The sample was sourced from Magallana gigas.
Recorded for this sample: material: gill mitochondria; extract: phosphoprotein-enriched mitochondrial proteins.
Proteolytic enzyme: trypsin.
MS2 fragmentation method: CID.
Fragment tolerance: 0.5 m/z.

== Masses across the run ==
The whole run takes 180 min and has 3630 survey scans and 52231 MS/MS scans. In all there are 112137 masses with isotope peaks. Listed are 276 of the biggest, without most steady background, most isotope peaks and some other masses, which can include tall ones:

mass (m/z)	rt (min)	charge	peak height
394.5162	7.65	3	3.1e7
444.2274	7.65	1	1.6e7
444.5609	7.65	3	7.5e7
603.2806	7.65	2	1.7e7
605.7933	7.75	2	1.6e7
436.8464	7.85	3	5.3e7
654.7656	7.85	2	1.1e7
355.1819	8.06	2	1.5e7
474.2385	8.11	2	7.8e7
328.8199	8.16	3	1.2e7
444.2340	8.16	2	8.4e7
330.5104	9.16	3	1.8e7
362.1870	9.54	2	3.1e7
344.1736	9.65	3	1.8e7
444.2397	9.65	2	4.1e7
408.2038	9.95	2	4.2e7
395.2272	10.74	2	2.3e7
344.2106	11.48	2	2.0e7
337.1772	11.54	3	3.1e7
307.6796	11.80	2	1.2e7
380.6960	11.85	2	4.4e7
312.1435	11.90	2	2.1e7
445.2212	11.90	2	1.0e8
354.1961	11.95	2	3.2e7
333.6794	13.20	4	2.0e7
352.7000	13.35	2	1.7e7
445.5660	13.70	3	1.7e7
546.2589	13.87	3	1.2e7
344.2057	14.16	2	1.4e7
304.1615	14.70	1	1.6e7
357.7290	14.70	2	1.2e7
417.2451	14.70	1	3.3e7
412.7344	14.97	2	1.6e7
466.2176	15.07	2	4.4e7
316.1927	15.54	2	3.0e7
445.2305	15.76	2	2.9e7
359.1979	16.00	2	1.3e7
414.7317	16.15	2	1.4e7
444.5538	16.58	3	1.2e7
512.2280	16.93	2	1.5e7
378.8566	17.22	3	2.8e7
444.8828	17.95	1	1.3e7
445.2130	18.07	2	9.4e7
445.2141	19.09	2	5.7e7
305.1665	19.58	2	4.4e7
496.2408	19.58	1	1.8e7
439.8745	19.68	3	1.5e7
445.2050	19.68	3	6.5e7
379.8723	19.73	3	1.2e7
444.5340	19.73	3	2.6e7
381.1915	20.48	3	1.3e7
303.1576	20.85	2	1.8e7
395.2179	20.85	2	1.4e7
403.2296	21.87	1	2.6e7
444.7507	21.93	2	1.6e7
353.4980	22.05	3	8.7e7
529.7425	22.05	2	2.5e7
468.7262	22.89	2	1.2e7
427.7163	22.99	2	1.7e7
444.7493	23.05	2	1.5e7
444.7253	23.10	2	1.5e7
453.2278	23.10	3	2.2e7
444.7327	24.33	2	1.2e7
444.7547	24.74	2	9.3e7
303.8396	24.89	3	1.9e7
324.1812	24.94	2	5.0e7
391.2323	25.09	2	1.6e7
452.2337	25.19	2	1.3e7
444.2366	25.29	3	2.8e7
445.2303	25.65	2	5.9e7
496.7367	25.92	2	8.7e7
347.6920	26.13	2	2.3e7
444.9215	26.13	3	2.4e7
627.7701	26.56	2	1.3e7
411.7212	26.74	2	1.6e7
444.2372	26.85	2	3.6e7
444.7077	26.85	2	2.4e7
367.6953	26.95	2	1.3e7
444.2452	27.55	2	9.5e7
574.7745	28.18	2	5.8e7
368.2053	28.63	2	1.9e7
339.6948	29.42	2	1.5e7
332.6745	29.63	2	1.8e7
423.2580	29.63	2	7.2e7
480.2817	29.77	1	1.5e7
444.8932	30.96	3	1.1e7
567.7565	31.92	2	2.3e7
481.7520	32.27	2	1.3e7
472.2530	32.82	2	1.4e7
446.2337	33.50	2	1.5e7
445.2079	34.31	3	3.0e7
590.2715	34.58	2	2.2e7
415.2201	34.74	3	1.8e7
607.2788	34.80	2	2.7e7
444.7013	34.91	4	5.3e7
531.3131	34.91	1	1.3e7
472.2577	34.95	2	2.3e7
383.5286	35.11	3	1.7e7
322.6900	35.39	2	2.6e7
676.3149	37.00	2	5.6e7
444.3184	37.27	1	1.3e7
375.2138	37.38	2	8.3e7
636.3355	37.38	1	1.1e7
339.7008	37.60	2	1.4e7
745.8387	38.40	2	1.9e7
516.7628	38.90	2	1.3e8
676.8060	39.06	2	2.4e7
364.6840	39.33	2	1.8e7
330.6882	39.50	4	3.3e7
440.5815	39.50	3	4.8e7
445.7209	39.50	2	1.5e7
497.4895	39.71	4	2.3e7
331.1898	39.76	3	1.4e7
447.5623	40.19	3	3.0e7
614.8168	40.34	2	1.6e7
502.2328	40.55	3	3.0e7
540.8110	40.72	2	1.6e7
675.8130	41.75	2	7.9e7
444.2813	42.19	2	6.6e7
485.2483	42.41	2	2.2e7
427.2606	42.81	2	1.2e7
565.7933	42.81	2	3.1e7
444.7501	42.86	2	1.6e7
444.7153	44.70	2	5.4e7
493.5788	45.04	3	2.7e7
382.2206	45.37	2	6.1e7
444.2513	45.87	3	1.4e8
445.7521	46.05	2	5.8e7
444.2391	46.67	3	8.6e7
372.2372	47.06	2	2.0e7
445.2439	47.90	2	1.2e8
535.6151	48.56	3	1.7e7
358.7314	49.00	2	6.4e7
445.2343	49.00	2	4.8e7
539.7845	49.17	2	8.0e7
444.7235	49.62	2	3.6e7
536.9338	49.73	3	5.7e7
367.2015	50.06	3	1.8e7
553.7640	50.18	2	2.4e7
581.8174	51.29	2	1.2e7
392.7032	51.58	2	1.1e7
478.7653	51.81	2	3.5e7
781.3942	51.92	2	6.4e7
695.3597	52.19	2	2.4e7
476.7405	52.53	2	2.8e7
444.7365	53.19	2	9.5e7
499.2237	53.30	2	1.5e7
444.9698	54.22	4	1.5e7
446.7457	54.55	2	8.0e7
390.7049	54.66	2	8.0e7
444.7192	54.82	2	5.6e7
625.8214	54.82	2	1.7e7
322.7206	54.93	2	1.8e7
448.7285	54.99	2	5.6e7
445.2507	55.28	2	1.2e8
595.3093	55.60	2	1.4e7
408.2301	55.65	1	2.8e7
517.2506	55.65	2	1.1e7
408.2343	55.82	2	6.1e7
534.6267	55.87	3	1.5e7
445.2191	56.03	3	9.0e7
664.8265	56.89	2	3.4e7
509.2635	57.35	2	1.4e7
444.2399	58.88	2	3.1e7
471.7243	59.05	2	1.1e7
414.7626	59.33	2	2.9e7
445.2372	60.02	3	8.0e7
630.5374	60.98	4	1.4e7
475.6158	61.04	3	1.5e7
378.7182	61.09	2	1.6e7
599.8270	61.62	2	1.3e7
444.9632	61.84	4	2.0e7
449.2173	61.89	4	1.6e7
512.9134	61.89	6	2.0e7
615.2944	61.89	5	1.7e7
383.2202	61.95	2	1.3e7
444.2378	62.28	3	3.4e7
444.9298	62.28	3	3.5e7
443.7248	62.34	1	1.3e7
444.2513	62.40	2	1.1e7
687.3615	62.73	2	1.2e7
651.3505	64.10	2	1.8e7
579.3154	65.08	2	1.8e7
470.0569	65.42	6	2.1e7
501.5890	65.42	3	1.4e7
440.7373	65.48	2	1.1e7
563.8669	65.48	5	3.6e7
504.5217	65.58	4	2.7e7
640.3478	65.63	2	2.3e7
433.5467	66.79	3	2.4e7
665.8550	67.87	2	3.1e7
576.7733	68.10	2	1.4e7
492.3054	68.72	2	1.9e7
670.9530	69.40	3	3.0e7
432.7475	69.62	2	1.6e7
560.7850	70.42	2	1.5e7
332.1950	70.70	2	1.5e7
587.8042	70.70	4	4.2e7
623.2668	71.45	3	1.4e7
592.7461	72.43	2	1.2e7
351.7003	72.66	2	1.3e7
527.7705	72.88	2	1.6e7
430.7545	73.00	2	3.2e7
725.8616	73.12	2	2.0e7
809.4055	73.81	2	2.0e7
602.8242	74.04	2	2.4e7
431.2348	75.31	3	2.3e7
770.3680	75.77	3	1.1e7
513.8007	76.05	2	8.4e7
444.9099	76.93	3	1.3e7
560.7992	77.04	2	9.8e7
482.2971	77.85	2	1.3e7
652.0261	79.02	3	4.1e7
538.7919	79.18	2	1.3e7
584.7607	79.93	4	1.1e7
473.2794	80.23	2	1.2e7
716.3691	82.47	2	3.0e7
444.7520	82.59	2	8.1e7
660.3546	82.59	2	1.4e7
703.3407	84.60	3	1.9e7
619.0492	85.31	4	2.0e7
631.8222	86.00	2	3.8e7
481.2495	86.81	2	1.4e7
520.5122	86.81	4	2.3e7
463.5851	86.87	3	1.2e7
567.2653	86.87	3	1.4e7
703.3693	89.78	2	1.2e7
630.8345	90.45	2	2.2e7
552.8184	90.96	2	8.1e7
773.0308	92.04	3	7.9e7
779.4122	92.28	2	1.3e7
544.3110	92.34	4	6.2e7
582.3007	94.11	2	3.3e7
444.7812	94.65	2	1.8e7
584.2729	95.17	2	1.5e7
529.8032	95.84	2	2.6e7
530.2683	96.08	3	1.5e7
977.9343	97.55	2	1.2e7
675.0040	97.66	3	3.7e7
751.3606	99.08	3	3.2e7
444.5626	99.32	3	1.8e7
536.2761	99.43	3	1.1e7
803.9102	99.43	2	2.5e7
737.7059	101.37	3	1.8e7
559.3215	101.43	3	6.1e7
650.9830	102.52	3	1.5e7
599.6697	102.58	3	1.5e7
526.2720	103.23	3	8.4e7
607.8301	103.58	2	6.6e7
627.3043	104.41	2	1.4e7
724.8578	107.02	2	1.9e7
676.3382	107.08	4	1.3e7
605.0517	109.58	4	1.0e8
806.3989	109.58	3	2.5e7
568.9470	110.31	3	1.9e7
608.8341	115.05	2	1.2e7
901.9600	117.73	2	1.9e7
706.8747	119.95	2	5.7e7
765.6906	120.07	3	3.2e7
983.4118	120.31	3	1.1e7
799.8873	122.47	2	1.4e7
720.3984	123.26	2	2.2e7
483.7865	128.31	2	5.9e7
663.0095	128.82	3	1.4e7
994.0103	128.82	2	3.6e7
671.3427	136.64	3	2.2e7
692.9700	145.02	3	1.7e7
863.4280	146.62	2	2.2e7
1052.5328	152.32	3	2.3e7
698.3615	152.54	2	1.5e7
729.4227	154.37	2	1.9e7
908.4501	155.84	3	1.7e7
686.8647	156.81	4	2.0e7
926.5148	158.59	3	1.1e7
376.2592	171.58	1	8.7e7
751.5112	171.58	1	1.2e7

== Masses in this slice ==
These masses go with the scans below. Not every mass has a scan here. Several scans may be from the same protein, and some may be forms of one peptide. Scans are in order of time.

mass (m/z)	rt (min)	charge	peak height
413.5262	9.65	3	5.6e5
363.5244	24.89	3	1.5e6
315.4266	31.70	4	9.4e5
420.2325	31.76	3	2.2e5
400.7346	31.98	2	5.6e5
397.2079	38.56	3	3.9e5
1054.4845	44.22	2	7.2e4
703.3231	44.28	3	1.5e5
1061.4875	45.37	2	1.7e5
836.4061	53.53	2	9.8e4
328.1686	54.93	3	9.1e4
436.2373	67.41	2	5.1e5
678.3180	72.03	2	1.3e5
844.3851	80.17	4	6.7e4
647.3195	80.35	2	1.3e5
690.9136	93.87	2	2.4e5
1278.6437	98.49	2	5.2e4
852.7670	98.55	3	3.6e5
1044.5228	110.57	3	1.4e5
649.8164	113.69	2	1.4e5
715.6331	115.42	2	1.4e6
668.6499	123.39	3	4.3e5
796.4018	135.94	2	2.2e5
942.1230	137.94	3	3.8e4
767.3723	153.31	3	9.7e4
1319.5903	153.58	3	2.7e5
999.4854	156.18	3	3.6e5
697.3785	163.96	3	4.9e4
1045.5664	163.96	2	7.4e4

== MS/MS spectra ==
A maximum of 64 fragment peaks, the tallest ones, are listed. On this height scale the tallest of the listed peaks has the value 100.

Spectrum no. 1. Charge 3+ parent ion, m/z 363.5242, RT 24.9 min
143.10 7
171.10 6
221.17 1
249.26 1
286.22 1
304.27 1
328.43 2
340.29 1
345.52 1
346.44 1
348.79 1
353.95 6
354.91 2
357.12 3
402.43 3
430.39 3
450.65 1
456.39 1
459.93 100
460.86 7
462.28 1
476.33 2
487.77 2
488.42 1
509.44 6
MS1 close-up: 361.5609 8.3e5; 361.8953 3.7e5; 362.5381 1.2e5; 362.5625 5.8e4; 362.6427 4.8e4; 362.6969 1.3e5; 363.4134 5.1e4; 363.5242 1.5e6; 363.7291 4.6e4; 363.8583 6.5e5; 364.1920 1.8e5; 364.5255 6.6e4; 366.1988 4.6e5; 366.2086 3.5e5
Best candidate: AVDLEKEER (prob. 0.99)
Peak annotations:
- 402.43: y6++
- 459.93: y7++
- 509.44: y8++
- 171.10: b2
- 143.10: a2

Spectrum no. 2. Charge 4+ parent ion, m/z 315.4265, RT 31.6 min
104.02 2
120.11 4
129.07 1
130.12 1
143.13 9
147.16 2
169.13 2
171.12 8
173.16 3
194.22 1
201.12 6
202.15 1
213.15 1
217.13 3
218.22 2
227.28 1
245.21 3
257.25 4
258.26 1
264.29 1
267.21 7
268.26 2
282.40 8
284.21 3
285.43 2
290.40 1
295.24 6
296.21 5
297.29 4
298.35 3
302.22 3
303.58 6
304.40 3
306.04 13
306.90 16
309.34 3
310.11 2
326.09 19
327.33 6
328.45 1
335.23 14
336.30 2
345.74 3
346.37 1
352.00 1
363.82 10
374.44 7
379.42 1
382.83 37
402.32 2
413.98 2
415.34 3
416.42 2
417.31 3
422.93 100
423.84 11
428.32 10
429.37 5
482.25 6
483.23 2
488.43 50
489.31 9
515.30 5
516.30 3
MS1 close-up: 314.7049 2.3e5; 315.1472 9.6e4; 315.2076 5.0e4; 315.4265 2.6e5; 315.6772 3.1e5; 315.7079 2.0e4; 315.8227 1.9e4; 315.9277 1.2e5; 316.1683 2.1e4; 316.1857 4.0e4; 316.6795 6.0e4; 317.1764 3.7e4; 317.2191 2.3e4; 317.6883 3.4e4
Best candidate: IGIMPGHIHQR (prob. 0.99)
Peak annotations:
- 422.93: y7++
- 282.40: y7+++
- 488.43: y8++
- 326.09: y8+++
- 363.82: y9+++
- 382.83: y10+++
- 171.12: b2
- 284.21: b3
- 415.34: b4
- 143.13: a2

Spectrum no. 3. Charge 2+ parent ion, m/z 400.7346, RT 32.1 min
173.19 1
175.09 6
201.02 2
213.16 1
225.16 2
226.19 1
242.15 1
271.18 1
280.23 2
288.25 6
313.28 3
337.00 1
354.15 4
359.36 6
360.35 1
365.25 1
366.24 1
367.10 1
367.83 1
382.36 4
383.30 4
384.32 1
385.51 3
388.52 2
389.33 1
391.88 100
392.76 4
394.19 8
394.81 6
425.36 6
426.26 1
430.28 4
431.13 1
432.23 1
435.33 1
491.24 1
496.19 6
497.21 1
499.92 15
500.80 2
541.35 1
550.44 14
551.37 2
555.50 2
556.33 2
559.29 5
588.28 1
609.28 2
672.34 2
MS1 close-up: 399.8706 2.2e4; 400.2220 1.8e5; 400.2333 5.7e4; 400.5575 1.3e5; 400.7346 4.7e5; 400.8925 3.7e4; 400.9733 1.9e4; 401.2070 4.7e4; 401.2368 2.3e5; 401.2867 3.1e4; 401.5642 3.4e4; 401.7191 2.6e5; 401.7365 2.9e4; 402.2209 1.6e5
Best candidate: QIEAALR (prob. 0.99)
Peak annotations:
- 175.09: y1
- 288.25: y2
- 359.36: y3
- 430.28: y4
- 559.29: y5
- 672.34: y6
- 354.15: b3-NH3
- 496.19: b5-NH3
- 391.88: prec-H2O++
- 360.35: y3 isotope
- 431.13: y4 isotope
- 497.21: b5-NH3 isotope

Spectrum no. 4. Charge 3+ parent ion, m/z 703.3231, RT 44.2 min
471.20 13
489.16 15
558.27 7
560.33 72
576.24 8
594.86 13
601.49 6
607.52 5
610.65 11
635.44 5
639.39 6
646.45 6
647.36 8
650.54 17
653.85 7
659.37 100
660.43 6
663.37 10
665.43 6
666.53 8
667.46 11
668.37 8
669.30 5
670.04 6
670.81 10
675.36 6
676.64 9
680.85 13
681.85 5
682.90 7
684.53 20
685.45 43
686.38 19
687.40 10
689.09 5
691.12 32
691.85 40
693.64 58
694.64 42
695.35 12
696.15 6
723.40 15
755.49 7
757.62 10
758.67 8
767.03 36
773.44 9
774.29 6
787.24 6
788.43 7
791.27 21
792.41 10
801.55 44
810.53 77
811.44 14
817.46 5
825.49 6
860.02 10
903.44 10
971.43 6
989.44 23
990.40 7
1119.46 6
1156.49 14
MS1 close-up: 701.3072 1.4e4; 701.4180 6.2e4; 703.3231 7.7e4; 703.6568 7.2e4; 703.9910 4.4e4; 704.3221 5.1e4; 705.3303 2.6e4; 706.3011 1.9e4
Best candidate: SSQSVSSGAPTPC(+57.02)SQADISGGK (prob. 0.90)
Peak annotations:
- 647.36: y7
- 1119.46: y11
- 560.33: y11++
- 610.65: y12++
- 659.37: y13++
- 723.40: y15++
- 810.53: y17++
- 860.02: y18++
- 903.44: y19++
- 489.16: b5
- 663.37: b7
- 791.27: b9
- 989.44: b11
- 667.46: b14++
- 471.20: b5-H2O
- 971.43: b11-H2O
- 767.03: y16++ or b16++
- 792.41: b9 isotope
- 990.40: b11 isotope

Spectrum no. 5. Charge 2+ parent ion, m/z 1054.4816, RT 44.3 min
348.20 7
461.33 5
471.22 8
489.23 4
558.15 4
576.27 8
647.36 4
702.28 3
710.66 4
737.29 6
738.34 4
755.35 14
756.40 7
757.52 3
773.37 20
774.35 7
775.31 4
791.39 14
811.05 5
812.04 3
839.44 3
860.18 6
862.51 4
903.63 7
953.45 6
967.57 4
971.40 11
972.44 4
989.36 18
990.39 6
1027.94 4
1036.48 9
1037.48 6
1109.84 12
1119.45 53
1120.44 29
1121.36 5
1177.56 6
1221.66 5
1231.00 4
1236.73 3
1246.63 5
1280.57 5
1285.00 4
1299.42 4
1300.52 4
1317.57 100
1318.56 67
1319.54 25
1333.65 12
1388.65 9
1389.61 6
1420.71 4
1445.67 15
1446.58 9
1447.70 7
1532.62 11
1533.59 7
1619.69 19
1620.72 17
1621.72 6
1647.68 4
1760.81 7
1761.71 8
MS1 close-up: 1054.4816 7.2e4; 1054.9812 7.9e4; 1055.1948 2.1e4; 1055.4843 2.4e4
Same neutral mass as scan 4, in a different charge state and at about the same time. Shared peaks include that scan's b5, b9, b11, y7, y11 and y19++.
Best candidate: SSQSVSSGAPTPC(+57.02)SQADISGGK (prob. 0.99)
Peak annotations:
- 348.20: y4
- 461.33: y5
- 647.36: y7
- 862.51: y9
- 1119.45: y11
- 1317.57: y13
- 1388.65: y14
- 1445.67: y15
- 1619.69: y17
- 903.63: y19++
- 967.57: y20++
- 489.23: b5
- 791.39: b9
- 989.36: b11
- 1246.63: b13
- 1333.65: b14
- 1647.68: b17
- 1760.81: b18
- 471.22: b5-H2O
- 558.15: b6-H2O
- 702.28: b8-H2O
- 773.37: b9-H2O
- 971.40: b11-H2O
- 1532.62: b16 or y16
- 990.39: b11 isotope
- 1120.44: y11 isotope
- 1318.56: y13 isotope
- 1389.61: y14 isotope
- 1446.58: y15 isotope
- 1620.72: y17 isotope
- 1761.71: b18 isotope

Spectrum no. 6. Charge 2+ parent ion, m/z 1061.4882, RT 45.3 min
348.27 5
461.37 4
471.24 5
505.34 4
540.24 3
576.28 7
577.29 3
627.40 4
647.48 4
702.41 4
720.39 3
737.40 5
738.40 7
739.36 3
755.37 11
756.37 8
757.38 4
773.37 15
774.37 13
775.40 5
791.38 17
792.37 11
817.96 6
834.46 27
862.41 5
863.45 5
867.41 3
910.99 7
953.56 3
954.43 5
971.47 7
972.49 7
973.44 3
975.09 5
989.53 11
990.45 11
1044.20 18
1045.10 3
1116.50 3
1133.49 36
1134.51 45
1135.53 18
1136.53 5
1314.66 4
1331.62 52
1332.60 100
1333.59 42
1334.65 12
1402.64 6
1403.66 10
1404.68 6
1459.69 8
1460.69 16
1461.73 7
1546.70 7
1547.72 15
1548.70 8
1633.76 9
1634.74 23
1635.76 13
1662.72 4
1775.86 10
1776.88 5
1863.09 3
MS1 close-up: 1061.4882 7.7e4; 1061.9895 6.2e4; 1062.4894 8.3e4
Compared with scan 5, the neutral mass is about 14.01 Da heavier. Shared peaks include scan 5's b9, b11, y4, y5, y7 and y9. Shifted by that mass: scan 5's y11 to 1133.49, y13 to 1331.62, y14 to 1402.64, y15 to 1459.69, y17 to 1633.76.
Best candidate: SSQSVSSGAPTPC(+71.04)SQADISGGK (prob. 0.75)
Peak annotations:
- 348.27: y4
- 461.37: y5
- 647.48: y7
- 775.40: y8
- 862.41: y9
- 1133.49: y11
- 1331.62: y13
- 1402.64: y14
- 1459.69: y15
- 1633.76: y17
- 720.39: b8
- 791.38: b9
- 989.53: b11
- 1116.50: y11-NH3
- 1314.66: y13-NH3
- 471.24: b5-H2O
- 702.41: b8-H2O
- 773.37: b9-H2O
- 971.47: b11-H2O
- 972.49: b11-NH3
- 792.37: b9 isotope
- 973.44: b11-NH3 isotope

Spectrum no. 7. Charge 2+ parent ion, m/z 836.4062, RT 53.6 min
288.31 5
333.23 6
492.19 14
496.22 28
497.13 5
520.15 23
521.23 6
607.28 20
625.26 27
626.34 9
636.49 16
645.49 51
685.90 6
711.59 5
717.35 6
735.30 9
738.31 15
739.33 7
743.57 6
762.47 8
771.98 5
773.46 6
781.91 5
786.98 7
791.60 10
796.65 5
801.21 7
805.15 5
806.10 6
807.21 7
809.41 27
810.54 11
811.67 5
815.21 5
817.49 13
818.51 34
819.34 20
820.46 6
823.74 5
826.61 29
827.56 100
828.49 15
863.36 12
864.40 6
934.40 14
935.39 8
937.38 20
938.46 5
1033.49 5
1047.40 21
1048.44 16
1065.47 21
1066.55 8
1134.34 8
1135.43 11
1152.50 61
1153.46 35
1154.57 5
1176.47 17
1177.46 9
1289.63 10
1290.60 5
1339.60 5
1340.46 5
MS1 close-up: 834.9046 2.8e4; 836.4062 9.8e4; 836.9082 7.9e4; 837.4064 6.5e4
Best candidate: (-17.03)-QGTIHSQQAIEYGTR (prob. 0.99)
Peak annotations:
- 333.23: y3
- 496.22: y4
- 625.26: y5
- 738.31: y6
- 809.41: y7
- 937.38: y8
- 1065.47: y9
- 1152.50: y10
- 1289.63: y11
- 645.49: y11++
- 520.15: b5
- 607.28: b6
- 735.30: b7
- 863.36: b8
- 934.40: b9
- 1047.40: b10
- 1176.47: b11
- 1339.60: b12
- 1135.43: y10-NH3
- 636.49: y11-H2O++
- 717.35: b7-H2O
- 492.19: a5
- 827.56: prec-H2O++
- 497.13: y4 isotope
- 521.23: b5 isotope
- 626.34: y5 isotope
- 739.33: y6 isotope
- 810.54: y7 isotope
- 864.40: b8 isotope
- 935.39: b9 isotope
- 938.46: y8 isotope
- 1066.55: y9 isotope
- 1153.46: y10 isotope
- 1177.46: b11 isotope
- 1290.60: y11 isotope
- 1340.46: b12 isotope

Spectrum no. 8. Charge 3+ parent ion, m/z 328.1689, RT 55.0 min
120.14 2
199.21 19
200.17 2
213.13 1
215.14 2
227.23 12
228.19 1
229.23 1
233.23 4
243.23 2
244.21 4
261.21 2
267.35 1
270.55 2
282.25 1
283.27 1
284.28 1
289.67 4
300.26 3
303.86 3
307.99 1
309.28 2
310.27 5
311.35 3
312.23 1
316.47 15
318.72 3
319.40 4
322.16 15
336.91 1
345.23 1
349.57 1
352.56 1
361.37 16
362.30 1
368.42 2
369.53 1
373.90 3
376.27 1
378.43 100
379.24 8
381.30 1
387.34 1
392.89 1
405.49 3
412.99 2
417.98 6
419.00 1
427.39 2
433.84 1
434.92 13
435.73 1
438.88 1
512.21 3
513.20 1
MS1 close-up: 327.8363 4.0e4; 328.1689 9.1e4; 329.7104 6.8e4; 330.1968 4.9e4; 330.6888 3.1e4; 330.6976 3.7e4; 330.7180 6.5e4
Best candidate: NLELDHNK (prob. 0.95)
Peak annotations:
- 378.43: y6++
- 434.92: y7++
- 243.23: y2-H2O
- 244.21: y2-NH3
- 322.16: prec-H2O+++

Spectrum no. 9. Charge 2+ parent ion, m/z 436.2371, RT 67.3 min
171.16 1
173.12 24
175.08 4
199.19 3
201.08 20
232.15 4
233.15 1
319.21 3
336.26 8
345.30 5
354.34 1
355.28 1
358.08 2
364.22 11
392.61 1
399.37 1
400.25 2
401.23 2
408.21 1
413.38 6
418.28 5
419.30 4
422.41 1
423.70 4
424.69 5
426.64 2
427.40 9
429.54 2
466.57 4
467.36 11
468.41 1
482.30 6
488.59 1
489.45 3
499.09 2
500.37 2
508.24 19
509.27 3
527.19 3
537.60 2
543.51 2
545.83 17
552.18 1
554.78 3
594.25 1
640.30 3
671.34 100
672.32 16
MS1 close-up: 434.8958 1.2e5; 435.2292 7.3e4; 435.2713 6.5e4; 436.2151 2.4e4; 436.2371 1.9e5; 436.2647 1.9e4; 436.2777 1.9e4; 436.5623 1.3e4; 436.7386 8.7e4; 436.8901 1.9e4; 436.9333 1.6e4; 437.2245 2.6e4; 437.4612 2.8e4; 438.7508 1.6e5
Best candidate: SLYYLGR (prob. 0.99)
Peak annotations:
- 175.08: y1
- 232.15: y2
- 345.30: y3
- 508.24: y4
- 671.34: y5
- 201.08: b2
- 364.22: b3
- 527.19: b4
- 640.30: b5
- 173.12: a2
- 336.26: y5++ or a3
- 427.40: prec-H2O++
- 672.32: y5 isotope

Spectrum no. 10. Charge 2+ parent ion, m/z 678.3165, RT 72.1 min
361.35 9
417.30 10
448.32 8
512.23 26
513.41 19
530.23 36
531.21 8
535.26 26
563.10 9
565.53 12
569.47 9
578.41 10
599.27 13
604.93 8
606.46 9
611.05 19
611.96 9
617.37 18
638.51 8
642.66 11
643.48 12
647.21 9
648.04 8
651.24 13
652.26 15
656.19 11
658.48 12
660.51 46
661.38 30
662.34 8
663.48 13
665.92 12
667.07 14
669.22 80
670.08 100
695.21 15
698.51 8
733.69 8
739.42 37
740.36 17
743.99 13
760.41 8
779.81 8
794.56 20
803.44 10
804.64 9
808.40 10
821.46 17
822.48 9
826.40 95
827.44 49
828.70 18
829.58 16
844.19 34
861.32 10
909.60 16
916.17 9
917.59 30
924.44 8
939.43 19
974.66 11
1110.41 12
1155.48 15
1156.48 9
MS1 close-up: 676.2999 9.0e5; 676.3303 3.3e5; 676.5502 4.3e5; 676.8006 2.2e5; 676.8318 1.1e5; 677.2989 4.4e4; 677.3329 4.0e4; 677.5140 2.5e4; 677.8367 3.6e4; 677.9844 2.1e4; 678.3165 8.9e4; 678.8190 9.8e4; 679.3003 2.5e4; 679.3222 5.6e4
Best candidate: AEDTLSGFSSDVK (prob. 0.99)
Peak annotations:
- 361.35: y3
- 448.32: y4
- 535.26: y5
- 739.42: y7
- 826.40: y8
- 939.43: y9
- 1155.48: y11
- 578.41: y11++
- 417.30: b4
- 530.23: b5
- 617.37: b6
- 821.46: b8
- 1110.41: b11
- 808.40: y8-H2O
- 512.23: b5-H2O
- 599.27: b6-H2O
- 656.19: b7-H2O
- 803.44: b8-H2O
- 669.22: prec-H2O++
- 531.21: b5 isotope
- 740.36: y7 isotope
- 822.48: b8 isotope
- 827.44: y8 isotope
- 1156.48: y11 isotope

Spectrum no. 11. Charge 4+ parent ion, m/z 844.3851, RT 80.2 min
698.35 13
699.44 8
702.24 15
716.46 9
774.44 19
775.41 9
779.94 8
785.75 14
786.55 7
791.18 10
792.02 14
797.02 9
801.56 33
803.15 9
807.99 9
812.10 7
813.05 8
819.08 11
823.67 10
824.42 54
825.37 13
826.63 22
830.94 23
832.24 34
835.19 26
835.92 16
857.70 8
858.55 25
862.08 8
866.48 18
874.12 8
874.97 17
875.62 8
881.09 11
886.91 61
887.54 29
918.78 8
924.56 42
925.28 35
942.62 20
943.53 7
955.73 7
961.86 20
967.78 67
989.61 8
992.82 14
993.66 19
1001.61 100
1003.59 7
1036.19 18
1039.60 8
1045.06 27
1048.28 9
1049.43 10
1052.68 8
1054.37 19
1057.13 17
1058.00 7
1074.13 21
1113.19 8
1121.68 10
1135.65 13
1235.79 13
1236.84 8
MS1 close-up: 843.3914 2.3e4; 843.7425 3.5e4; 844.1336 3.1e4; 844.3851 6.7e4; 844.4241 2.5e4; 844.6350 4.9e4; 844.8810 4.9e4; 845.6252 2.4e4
Best candidate: GPSMTELSTPNTSPNHQVYHC(+57.02)NFPTAIC(+57.02)GR isolated at M+1 (prob. 0.70)
Peak annotations:
- 774.44: y7
- 862.08: y14++
- 1036.19: y17++
- 1235.79: y21++
- 824.42: y21+++
- 886.91: y23+++
- 924.56: y24+++
- 967.78: y25+++
- 716.46: b7
- 1001.61: b10
- 826.63: b16++
- 698.35: b7-H2O
- 699.44: b7-H2O isotope
- 775.41: y7 isotope

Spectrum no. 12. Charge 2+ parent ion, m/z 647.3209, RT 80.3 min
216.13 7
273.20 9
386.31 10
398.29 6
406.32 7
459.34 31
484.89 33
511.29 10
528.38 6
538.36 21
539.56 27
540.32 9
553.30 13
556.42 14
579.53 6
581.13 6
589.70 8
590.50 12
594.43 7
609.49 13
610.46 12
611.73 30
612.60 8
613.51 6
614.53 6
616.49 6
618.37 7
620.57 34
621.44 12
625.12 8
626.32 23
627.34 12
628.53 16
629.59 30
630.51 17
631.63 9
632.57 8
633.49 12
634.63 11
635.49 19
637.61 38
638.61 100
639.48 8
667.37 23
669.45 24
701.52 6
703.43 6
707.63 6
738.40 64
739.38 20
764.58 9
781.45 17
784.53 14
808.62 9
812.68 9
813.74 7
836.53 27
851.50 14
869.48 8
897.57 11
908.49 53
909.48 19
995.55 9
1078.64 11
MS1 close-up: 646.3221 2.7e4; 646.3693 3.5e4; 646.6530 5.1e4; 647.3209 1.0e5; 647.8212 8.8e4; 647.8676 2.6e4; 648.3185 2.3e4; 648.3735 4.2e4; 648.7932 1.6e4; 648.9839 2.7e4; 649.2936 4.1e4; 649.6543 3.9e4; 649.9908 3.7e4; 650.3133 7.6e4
Best candidate: NTGLGIANFC(+57.02)AR (prob. 0.99)
Peak annotations:
- 406.32: y3
- 553.30: y4
- 667.37: y5
- 738.40: y6
- 851.50: y7
- 908.49: y8
- 511.29: y9++
- 1078.64: y10
- 590.50: y11++
- 216.13: b2
- 273.20: b3
- 386.31: b4
- 556.42: b6
- 538.36: b6-H2O
- 609.49: b7-H2O
- 528.38: a6
- 638.61: prec-H2O++
- 739.38: y6 isotope
- 909.48: y8 isotope

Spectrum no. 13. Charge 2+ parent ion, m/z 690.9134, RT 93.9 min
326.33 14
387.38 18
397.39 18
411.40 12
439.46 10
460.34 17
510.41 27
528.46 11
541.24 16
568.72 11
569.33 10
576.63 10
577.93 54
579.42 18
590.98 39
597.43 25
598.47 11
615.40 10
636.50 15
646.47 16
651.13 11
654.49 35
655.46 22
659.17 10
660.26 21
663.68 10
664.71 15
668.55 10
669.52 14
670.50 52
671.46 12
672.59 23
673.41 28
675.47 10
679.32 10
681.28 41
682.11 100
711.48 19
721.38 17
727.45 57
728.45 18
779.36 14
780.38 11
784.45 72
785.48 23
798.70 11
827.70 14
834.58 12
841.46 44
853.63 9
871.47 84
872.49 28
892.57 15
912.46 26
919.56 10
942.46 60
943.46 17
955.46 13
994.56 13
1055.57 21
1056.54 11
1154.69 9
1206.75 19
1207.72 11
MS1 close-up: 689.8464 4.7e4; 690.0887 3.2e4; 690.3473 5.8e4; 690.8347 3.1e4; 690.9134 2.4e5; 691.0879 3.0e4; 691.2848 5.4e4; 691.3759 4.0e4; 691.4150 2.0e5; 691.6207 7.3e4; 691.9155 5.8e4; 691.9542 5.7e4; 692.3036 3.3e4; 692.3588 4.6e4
Best candidate: LIVLASGGPGELVR (prob. 0.99)
Peak annotations:
- 387.38: y3
- 670.50: y6
- 727.45: y7
- 784.45: y8
- 871.47: y9
- 942.46: y10
- 1055.57: y11
- 528.46: y11++
- 1154.69: y12
- 577.93: y12++
- 326.33: b3
- 439.46: b4
- 510.41: b5
- 597.43: b6
- 654.49: b7
- 711.48: b8
- 994.56: b11
- 1206.75: b13
- 579.42: b6-H2O
- 636.50: b7-H2O
- 411.40: a4
- 682.11: prec-H2O++
- 598.47: b6 isotope
- 671.46: y6 isotope
- 728.45: y7 isotope
- 785.48: y8 isotope
- 872.49: y9 isotope
- 943.46: y10 isotope
- 1056.54: y11 isotope
- 1207.72: b13 isotope

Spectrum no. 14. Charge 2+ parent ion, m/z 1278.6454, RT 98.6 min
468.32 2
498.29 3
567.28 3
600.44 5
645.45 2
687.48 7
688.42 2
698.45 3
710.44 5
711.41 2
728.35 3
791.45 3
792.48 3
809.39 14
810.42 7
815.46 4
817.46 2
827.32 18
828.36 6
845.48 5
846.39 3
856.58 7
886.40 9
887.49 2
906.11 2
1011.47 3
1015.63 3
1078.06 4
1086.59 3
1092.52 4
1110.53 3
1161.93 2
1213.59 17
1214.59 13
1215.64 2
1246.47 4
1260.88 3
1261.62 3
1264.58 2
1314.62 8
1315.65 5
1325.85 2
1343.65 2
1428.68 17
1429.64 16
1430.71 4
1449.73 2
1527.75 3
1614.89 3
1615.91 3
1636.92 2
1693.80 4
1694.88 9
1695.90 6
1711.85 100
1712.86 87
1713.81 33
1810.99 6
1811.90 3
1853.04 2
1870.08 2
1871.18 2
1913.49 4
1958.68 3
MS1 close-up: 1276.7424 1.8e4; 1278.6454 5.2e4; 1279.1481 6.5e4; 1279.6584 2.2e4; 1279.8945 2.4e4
Best candidate: ESSVLETVPSVNTPTEAQSPLQSR (prob. 0.99)
Peak annotations:
- 600.44: y5
- 687.48: y6
- 815.46: y7
- 886.40: y8
- 1015.63: y9
- 1213.59: y11
- 1314.62: y12
- 1428.68: y13
- 1527.75: y14
- 1614.89: y15
- 1711.85: y16
- 856.58: y16++
- 1810.99: y17
- 906.11: y17++
- 645.45: b6
- 845.48: b8
- 1343.65: b13
- 1870.08: b18
- 1693.80: y16-H2O
- 1694.88: y16-NH3
- 498.29: b5-H2O
- 728.35: b7-H2O
- 827.32: b8-H2O
- 1011.47: b10-H2O
- 1110.53: b11-H2O
- 817.46: a8
- 688.42: y6 isotope
- 828.36: b8-H2O isotope
- 846.39: b8 isotope
- 887.49: y8 isotope
- 1214.59: y11 isotope
- 1429.64: y13 isotope
- 1615.91: y15 isotope
- 1695.90: y16-NH3 isotope
- 1712.86: y16 isotope
- 1811.90: y17 isotope
- 1871.18: b18 isotope

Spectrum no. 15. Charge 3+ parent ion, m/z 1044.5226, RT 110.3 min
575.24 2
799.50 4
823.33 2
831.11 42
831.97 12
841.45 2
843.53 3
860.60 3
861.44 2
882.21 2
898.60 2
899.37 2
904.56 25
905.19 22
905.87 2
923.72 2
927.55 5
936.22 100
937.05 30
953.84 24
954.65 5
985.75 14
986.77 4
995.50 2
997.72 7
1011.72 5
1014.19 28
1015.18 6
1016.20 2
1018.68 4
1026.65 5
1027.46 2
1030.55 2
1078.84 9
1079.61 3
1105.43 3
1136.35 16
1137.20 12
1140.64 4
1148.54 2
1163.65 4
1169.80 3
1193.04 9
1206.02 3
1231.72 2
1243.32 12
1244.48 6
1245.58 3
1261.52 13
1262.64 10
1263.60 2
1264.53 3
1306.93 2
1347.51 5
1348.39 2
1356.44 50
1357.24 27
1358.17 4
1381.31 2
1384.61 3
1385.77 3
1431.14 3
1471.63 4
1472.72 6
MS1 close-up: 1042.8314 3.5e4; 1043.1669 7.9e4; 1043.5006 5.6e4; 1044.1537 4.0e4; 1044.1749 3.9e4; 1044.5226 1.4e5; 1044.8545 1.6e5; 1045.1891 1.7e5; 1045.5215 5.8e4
Best candidate: AAMFPETLDEGVPIPSTQVHPDQPTAVQR (prob. 0.90)
Peak annotations:
- 799.50: y7
- 1011.72: y9
- 1148.54: y10
- 831.11: y15++
- 936.22: y17++
- 985.75: y18++
- 1014.19: y19++
- 1078.84: y20++
- 1136.35: y21++
- 1193.04: y22++
- 1243.32: y23++
- 1356.44: y25++
- 904.56: y25+++
- 953.84: y26+++
- 1105.43: b10
- 1261.52: b12
- 1471.63: b14
- 1262.64: b12 isotope

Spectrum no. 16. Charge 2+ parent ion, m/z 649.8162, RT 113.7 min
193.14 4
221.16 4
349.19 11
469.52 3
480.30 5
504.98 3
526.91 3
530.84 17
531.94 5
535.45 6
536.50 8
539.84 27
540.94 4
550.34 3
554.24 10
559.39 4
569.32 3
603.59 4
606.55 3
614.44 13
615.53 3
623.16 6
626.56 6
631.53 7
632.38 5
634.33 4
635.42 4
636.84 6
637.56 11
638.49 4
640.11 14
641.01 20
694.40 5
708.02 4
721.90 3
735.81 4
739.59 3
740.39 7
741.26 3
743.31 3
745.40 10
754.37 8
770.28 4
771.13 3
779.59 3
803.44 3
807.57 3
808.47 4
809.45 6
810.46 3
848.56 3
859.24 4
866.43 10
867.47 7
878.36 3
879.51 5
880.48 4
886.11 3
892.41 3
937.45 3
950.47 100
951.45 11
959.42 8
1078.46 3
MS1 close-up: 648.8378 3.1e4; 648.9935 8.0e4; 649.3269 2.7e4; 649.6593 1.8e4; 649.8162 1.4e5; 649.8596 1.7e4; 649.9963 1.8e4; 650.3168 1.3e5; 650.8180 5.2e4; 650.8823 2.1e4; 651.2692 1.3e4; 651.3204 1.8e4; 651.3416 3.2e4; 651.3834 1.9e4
Best candidate: GYQPIWFEMK (prob. 0.98)
Peak annotations:
- 554.24: y4
- 740.39: y5
- 950.47: y7
- 539.84: y8++
- 221.16: b2
- 349.19: b3
- 559.39: b5
- 745.40: b6
- 892.41: b7
- 530.84: y8-H2O++
- 193.14: a2
- 641.01: prec-H2O++
- 741.26: y5 isotope
- 951.45: y7 isotope

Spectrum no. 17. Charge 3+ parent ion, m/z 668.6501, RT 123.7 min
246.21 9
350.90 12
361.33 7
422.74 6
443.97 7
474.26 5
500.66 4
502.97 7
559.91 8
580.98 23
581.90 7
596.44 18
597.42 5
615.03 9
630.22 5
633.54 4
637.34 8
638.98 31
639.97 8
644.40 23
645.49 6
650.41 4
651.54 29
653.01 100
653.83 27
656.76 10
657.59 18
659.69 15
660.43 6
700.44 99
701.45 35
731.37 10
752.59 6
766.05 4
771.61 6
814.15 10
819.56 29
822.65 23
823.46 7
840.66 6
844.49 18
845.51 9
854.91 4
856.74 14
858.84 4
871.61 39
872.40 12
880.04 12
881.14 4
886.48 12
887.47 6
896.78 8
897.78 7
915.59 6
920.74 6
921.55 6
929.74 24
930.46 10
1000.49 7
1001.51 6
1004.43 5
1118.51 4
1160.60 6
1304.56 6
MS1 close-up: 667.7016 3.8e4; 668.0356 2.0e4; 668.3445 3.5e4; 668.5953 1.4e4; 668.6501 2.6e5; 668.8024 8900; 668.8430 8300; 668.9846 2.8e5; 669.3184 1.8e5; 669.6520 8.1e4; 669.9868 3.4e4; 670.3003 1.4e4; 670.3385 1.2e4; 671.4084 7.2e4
Best candidate: GHLYEMIC(+57.02)NWPEIDVK (prob. 0.99)
Peak annotations:
- 246.21: y2
- 361.33: y3
- 474.26: y4
- 700.44: y6
- 350.90: y6++
- 886.48: y7
- 443.97: y7++
- 1000.49: y8
- 1160.60: y9
- 580.98: y9++
- 637.34: y10++
- 731.37: b6
- 844.49: b7
- 422.74: b7++
- 1004.43: b8
- 502.97: b8++
- 1118.51: b9
- 559.91: b9++
- 1304.56: b10
- 653.01: b10++
- 766.05: b12++
- 822.65: b13++
- 880.04: b14++
- 929.74: b15++
- 845.51: b7 isotope
- 887.47: y7 isotope
- 1001.51: y8 isotope

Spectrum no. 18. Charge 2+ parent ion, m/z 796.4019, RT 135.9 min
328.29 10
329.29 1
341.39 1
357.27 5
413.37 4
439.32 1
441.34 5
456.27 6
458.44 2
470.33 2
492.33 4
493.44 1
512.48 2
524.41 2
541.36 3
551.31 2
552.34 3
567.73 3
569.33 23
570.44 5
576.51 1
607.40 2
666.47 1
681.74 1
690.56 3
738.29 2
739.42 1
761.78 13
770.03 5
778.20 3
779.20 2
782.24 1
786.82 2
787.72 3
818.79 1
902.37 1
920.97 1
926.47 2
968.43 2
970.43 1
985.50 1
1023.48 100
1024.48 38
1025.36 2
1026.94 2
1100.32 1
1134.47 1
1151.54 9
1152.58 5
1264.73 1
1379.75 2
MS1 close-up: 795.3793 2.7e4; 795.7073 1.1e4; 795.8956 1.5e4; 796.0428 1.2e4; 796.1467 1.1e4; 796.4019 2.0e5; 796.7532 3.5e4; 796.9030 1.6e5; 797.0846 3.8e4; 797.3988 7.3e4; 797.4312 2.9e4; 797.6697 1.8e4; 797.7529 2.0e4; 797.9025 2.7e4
Best candidate: VLDLQPMGMDGFLR (prob. 0.99)
Peak annotations:
- 492.33: y4
- 607.40: y5
- 926.47: y8
- 1023.48: y9
- 1151.54: y10
- 690.56: y12++
- 328.29: b3
- 441.34: b4
- 569.33: b5
- 985.50: b9
- 551.31: b5-H2O
- 552.34: b5-NH3
- 968.43: b9-NH3
- 413.37: a4
- 541.36: a5
- 493.44: y4 isotope
- 570.44: b5 isotope
- 1024.48: y9 isotope
- 1152.58: y10 isotope

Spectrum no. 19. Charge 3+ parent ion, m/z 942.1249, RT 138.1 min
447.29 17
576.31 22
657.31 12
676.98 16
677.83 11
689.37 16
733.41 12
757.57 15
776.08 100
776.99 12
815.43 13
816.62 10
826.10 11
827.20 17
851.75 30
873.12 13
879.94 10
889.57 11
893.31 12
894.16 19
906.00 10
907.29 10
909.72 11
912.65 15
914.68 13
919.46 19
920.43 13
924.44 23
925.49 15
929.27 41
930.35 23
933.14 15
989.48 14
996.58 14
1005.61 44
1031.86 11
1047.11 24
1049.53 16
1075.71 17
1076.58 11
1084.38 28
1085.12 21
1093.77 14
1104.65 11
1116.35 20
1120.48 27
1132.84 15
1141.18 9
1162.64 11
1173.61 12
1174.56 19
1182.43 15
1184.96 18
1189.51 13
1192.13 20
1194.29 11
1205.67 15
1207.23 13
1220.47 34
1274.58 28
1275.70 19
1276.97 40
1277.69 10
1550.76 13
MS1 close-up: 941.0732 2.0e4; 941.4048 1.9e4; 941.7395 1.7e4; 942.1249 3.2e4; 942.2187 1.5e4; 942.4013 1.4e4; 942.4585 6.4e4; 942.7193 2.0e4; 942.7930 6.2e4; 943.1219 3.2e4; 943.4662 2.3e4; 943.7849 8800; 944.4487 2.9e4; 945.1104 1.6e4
Best candidate: SGANITLSANPFTPEFQLC(+57.02)SIEGSQR (prob. 0.90)
Peak annotations:
- 447.29: y4
- 576.31: y5
- 689.37: y6
- 1049.53: y9
- 1550.76: y13
- 776.08: y13++
- 1005.61: y17++
- 1084.38: y19++
- 1141.18: y20++
- 657.31: b7
- 815.43: b9
- 929.27: b10
- 1173.61: b12
- 1274.58: b13
- 1189.51: b22++
- 930.35: b10 isotope
- 1275.70: b13 isotope

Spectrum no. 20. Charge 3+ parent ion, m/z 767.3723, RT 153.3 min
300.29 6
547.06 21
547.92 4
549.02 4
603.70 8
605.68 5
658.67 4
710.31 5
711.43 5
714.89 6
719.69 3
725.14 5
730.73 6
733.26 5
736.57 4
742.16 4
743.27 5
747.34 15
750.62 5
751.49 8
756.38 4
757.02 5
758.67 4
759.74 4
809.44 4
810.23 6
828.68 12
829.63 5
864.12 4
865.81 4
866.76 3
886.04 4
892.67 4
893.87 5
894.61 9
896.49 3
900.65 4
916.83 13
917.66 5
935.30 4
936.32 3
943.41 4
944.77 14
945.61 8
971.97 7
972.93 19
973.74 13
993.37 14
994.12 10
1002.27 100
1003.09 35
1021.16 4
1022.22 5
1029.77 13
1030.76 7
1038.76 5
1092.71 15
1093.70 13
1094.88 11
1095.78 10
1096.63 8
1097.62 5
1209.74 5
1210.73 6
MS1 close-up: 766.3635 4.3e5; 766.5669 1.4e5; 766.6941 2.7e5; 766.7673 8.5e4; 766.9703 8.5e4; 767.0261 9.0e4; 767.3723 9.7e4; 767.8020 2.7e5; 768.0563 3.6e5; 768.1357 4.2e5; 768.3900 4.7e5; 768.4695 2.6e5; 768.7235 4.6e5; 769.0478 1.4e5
Best candidate: no reliable match

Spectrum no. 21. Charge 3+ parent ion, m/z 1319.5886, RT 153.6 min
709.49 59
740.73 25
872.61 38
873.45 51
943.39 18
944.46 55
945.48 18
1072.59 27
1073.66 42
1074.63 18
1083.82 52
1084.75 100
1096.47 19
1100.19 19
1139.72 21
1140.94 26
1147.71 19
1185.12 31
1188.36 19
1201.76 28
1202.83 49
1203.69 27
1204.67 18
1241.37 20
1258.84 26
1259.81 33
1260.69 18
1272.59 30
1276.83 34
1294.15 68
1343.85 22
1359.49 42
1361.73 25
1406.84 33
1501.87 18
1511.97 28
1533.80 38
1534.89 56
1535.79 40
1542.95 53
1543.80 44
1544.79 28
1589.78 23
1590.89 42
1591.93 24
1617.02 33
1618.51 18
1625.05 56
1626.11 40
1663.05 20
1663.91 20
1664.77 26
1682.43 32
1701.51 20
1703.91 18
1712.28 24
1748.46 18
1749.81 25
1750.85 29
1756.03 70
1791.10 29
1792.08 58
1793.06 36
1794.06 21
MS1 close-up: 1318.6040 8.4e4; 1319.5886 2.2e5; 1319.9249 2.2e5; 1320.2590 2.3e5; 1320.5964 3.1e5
Best candidate: DMAAFNERPIIFALSNPTSMSEC(+57.02)SAEEAYN(+0.98)FSEAR (prob. 0.35)
Peak annotations:
- 1083.82: y19++
- 1140.94: y20++
- 1241.37: y22++
- 1276.83: y23++
- 1406.84: y25++
- 1511.97: y27++
- 944.46: b17++
- 1147.71: b21++
- 1617.02: b29++
- 1748.46: b31++
- 1792.08: b32++
- 1589.78: b14 or y28++

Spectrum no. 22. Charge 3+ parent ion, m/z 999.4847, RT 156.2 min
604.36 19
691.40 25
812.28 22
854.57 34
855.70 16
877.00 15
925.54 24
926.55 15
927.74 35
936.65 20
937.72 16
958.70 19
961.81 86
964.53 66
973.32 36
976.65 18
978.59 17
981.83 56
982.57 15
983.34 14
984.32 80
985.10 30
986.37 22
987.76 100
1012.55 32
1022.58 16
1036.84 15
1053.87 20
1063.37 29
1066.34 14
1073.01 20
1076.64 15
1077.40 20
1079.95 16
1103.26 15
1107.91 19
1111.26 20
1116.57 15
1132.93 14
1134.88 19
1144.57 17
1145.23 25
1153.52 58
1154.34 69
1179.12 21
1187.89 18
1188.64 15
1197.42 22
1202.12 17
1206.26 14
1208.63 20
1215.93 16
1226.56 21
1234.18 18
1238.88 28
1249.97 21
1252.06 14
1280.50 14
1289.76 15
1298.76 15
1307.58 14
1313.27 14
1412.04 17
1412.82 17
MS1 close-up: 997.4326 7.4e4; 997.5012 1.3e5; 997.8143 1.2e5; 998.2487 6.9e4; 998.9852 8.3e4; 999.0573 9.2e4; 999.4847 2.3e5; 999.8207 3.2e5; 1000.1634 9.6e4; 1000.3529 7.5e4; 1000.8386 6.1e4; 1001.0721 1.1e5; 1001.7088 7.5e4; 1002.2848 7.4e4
Best candidate: AAAC(+57.02)EDSAEQLVHVAAFTISAYSTTINR (prob. 0.90)
Peak annotations:
- 604.36: y5
- 691.40: y6
- 854.57: y7
- 925.54: y8
- 1012.55: y9
- 1226.56: y11
- 982.57: y18++
- 1111.26: y20++
- 936.65: b18++
- 1153.52: b22++
- 1208.63: y11-H2O
- 855.70: y7 isotope
- 926.55: y8 isotope

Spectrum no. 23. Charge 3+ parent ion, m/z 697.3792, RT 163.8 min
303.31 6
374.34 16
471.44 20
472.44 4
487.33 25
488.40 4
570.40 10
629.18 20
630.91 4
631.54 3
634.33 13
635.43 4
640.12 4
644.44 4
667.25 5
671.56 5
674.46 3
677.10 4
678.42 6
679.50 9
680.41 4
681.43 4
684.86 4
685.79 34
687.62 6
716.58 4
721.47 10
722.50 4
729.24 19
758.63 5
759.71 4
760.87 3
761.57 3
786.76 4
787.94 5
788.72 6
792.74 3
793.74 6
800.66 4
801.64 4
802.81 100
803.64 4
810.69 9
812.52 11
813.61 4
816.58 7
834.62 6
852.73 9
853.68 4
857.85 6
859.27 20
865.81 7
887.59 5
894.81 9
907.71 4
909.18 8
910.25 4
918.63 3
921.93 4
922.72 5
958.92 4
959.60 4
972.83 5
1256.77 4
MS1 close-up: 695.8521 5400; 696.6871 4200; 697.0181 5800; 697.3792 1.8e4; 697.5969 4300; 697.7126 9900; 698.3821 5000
Best candidate: (+42.01)-MEAIFSIPFTVLEVPNLK (prob. 0.99)
Peak annotations:
- 471.44: y4
- 570.40: y5
- 812.52: y7
- 1256.77: y11
- 629.18: y11++
- 685.79: y12++
- 729.24: y13++
- 802.81: y14++
- 894.81: y16++
- 303.31: b2
- 487.33: b4
- 634.33: b5
- 721.47: b6
- 834.62: b7
- 640.12: b11++
- 810.69: b14++
- 972.83: b17++
- 816.58: b7-H2O
- 374.34: y3 or b3
- 859.27: y15++ or b15++
- 472.44: y4 isotope
- 488.40: b4 isotope
- 635.43: b5 isotope
- 722.50: b6 isotope
- 813.61: y7 isotope

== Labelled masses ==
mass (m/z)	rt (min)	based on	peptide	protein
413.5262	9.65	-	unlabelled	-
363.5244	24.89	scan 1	AVDLEKEER	Mitochondrial proton/calcium exchanger protein (A0A8W8IU57)
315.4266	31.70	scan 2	IGIMPGHIHQR	Succinate--CoA ligase [ADP/GDP-forming] subunit alpha, mitochondrial (A0A8W8INR1)
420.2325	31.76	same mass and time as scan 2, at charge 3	IGIMPGHIHQR	Succinate--CoA ligase [ADP/GDP-forming] subunit alpha, mitochondrial (A0A8W8INR1)
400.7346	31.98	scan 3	QIEAALR	A kinase anchor protein 1, mitochondrial (K1Q9L2)
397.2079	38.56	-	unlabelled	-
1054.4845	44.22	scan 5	SSQSVSSGAPTPC(+57.02)SQADISGGK	A kinase anchor protein 1, mitochondrial (K1Q9L2)
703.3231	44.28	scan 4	SSQSVSSGAPTPC(+57.02)SQADISGGK	A kinase anchor protein 1, mitochondrial (K1Q9L2)
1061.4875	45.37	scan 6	SSQSVSSGAPTPC(+71.04)SQADISGGK (uncertain)	A kinase anchor protein 1, mitochondrial (K1Q9L2), if the peptide is right
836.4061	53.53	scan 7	(-17.03)-QGTIHSQQAIEYGTR	Succinate--CoA ligase [ADP/GDP-forming] subunit alpha, mitochondrial (A0A8W8INR1)
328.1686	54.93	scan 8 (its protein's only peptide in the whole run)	NLELDHNK	LRRCT domain-containing protein (A0A8W8L3K2) (rests on one peptide)
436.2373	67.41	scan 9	SLYYLGR	28S ribosomal protein S27, mitochondrial (K1QR99)
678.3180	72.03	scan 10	AEDTLSGFSSDVK	Neural-cadherin (K1QYV9)
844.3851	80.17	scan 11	GPSMTELSTPNTSPNHQVYHC(+57.02)NFPTAIC(+57.02)GR isolated at M+1 (uncertain)	A kinase anchor protein 1, mitochondrial (K1Q9L2), if the peptide is right
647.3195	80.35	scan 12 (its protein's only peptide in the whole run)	NTGLGIANFC(+57.02)AR	Major facilitator superfamily (MFS) profile domain-containing protein (A0A8W8JRD2) (rests on one peptide)
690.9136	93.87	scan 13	LIVLASGGPGELVR	Beta-catenin (I3ZR77)
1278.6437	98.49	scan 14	ESSVLETVPSVNTPTEAQSPLQSR	A kinase anchor protein 1, mitochondrial (K1Q9L2)
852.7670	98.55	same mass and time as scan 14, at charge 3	ESSVLETVPSVNTPTEAQSPLQSR	A kinase anchor protein 1, mitochondrial (K1Q9L2)
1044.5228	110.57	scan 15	AAMFPETLDEGVPIPSTQVHPDQPTAVQR	Beta-catenin (I3ZR77)
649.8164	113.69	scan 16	GYQPIWFEMK	PH domain-containing protein (A0A8W8KKY0)
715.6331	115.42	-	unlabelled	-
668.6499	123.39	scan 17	GHLYEMIC(+57.02)NWPEIDVK	Malic enzyme (A0A8W8JA78)
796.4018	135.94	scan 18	VLDLQPMGMDGFLR	Mitochondrial proton/calcium exchanger protein (A0A8W8IU57)
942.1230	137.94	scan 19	SGANITLSANPFTPEFQLC(+57.02)SIEGSQR	A kinase anchor protein 1, mitochondrial (K1Q9L2)
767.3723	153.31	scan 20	unlabelled	-
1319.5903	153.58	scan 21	DMAAFNERPIIFALSNPTSMSEC(+57.02)SAEEAYN(+0.98)FSEAR (only a guess)	Malic enzyme (A0A8W8JA78), if the peptide is right
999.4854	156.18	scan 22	AAAC(+57.02)EDSAEQLVHVAAFTISAYSTTINR	PH domain-containing protein (A0A8W8KKY0)
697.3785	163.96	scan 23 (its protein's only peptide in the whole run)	(+42.01)-MEAIFSIPFTVLEVPNLK	Oligosaccharyltransferase complex subunit (K1QR92) (rests on one peptide)
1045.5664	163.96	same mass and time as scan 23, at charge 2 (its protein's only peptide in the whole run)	(+42.01)-MEAIFSIPFTVLEVPNLK	Oligosaccharyltransferase complex subunit (K1QR92) (rests on one peptide)

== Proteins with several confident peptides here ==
- Scans 1 and 18: 2 peptides of Mitochondrial proton/calcium exchanger protein (A0A8W8IU57, Magallana gigas). These scans cover residues 337-350 and 655-663 of its 879 residues.
- Scans 2 and 7: 2 peptides of Succinate--CoA ligase [ADP/GDP-forming] subunit alpha, mitochondrial (A0A8W8INR1, Magallana gigas). These scans cover residues 47-61 and 163-173 of its 343 residues.
- Scans 3, 4, 5, 14 and 19: 4 peptides of A kinase anchor protein 1, mitochondrial (CGI_10015288, K1Q9L2, Magallana gigas). These scans cover residues 134-155, 266-289 and 478-510 of its 744 residues. Scans 6 and 11 may belong here too.
- Scans 13 and 15: 2 peptides of Beta-catenin (I3ZR77, Magallana gigas). These scans cover residues 122-150 and 339-352 of its 832 residues.
- Scans 16 and 22: 2 peptides of PH domain-containing protein (A0A8W8KKY0, Magallana gigas). These scans cover residues 428-455 and 801-810 of its 843 residues.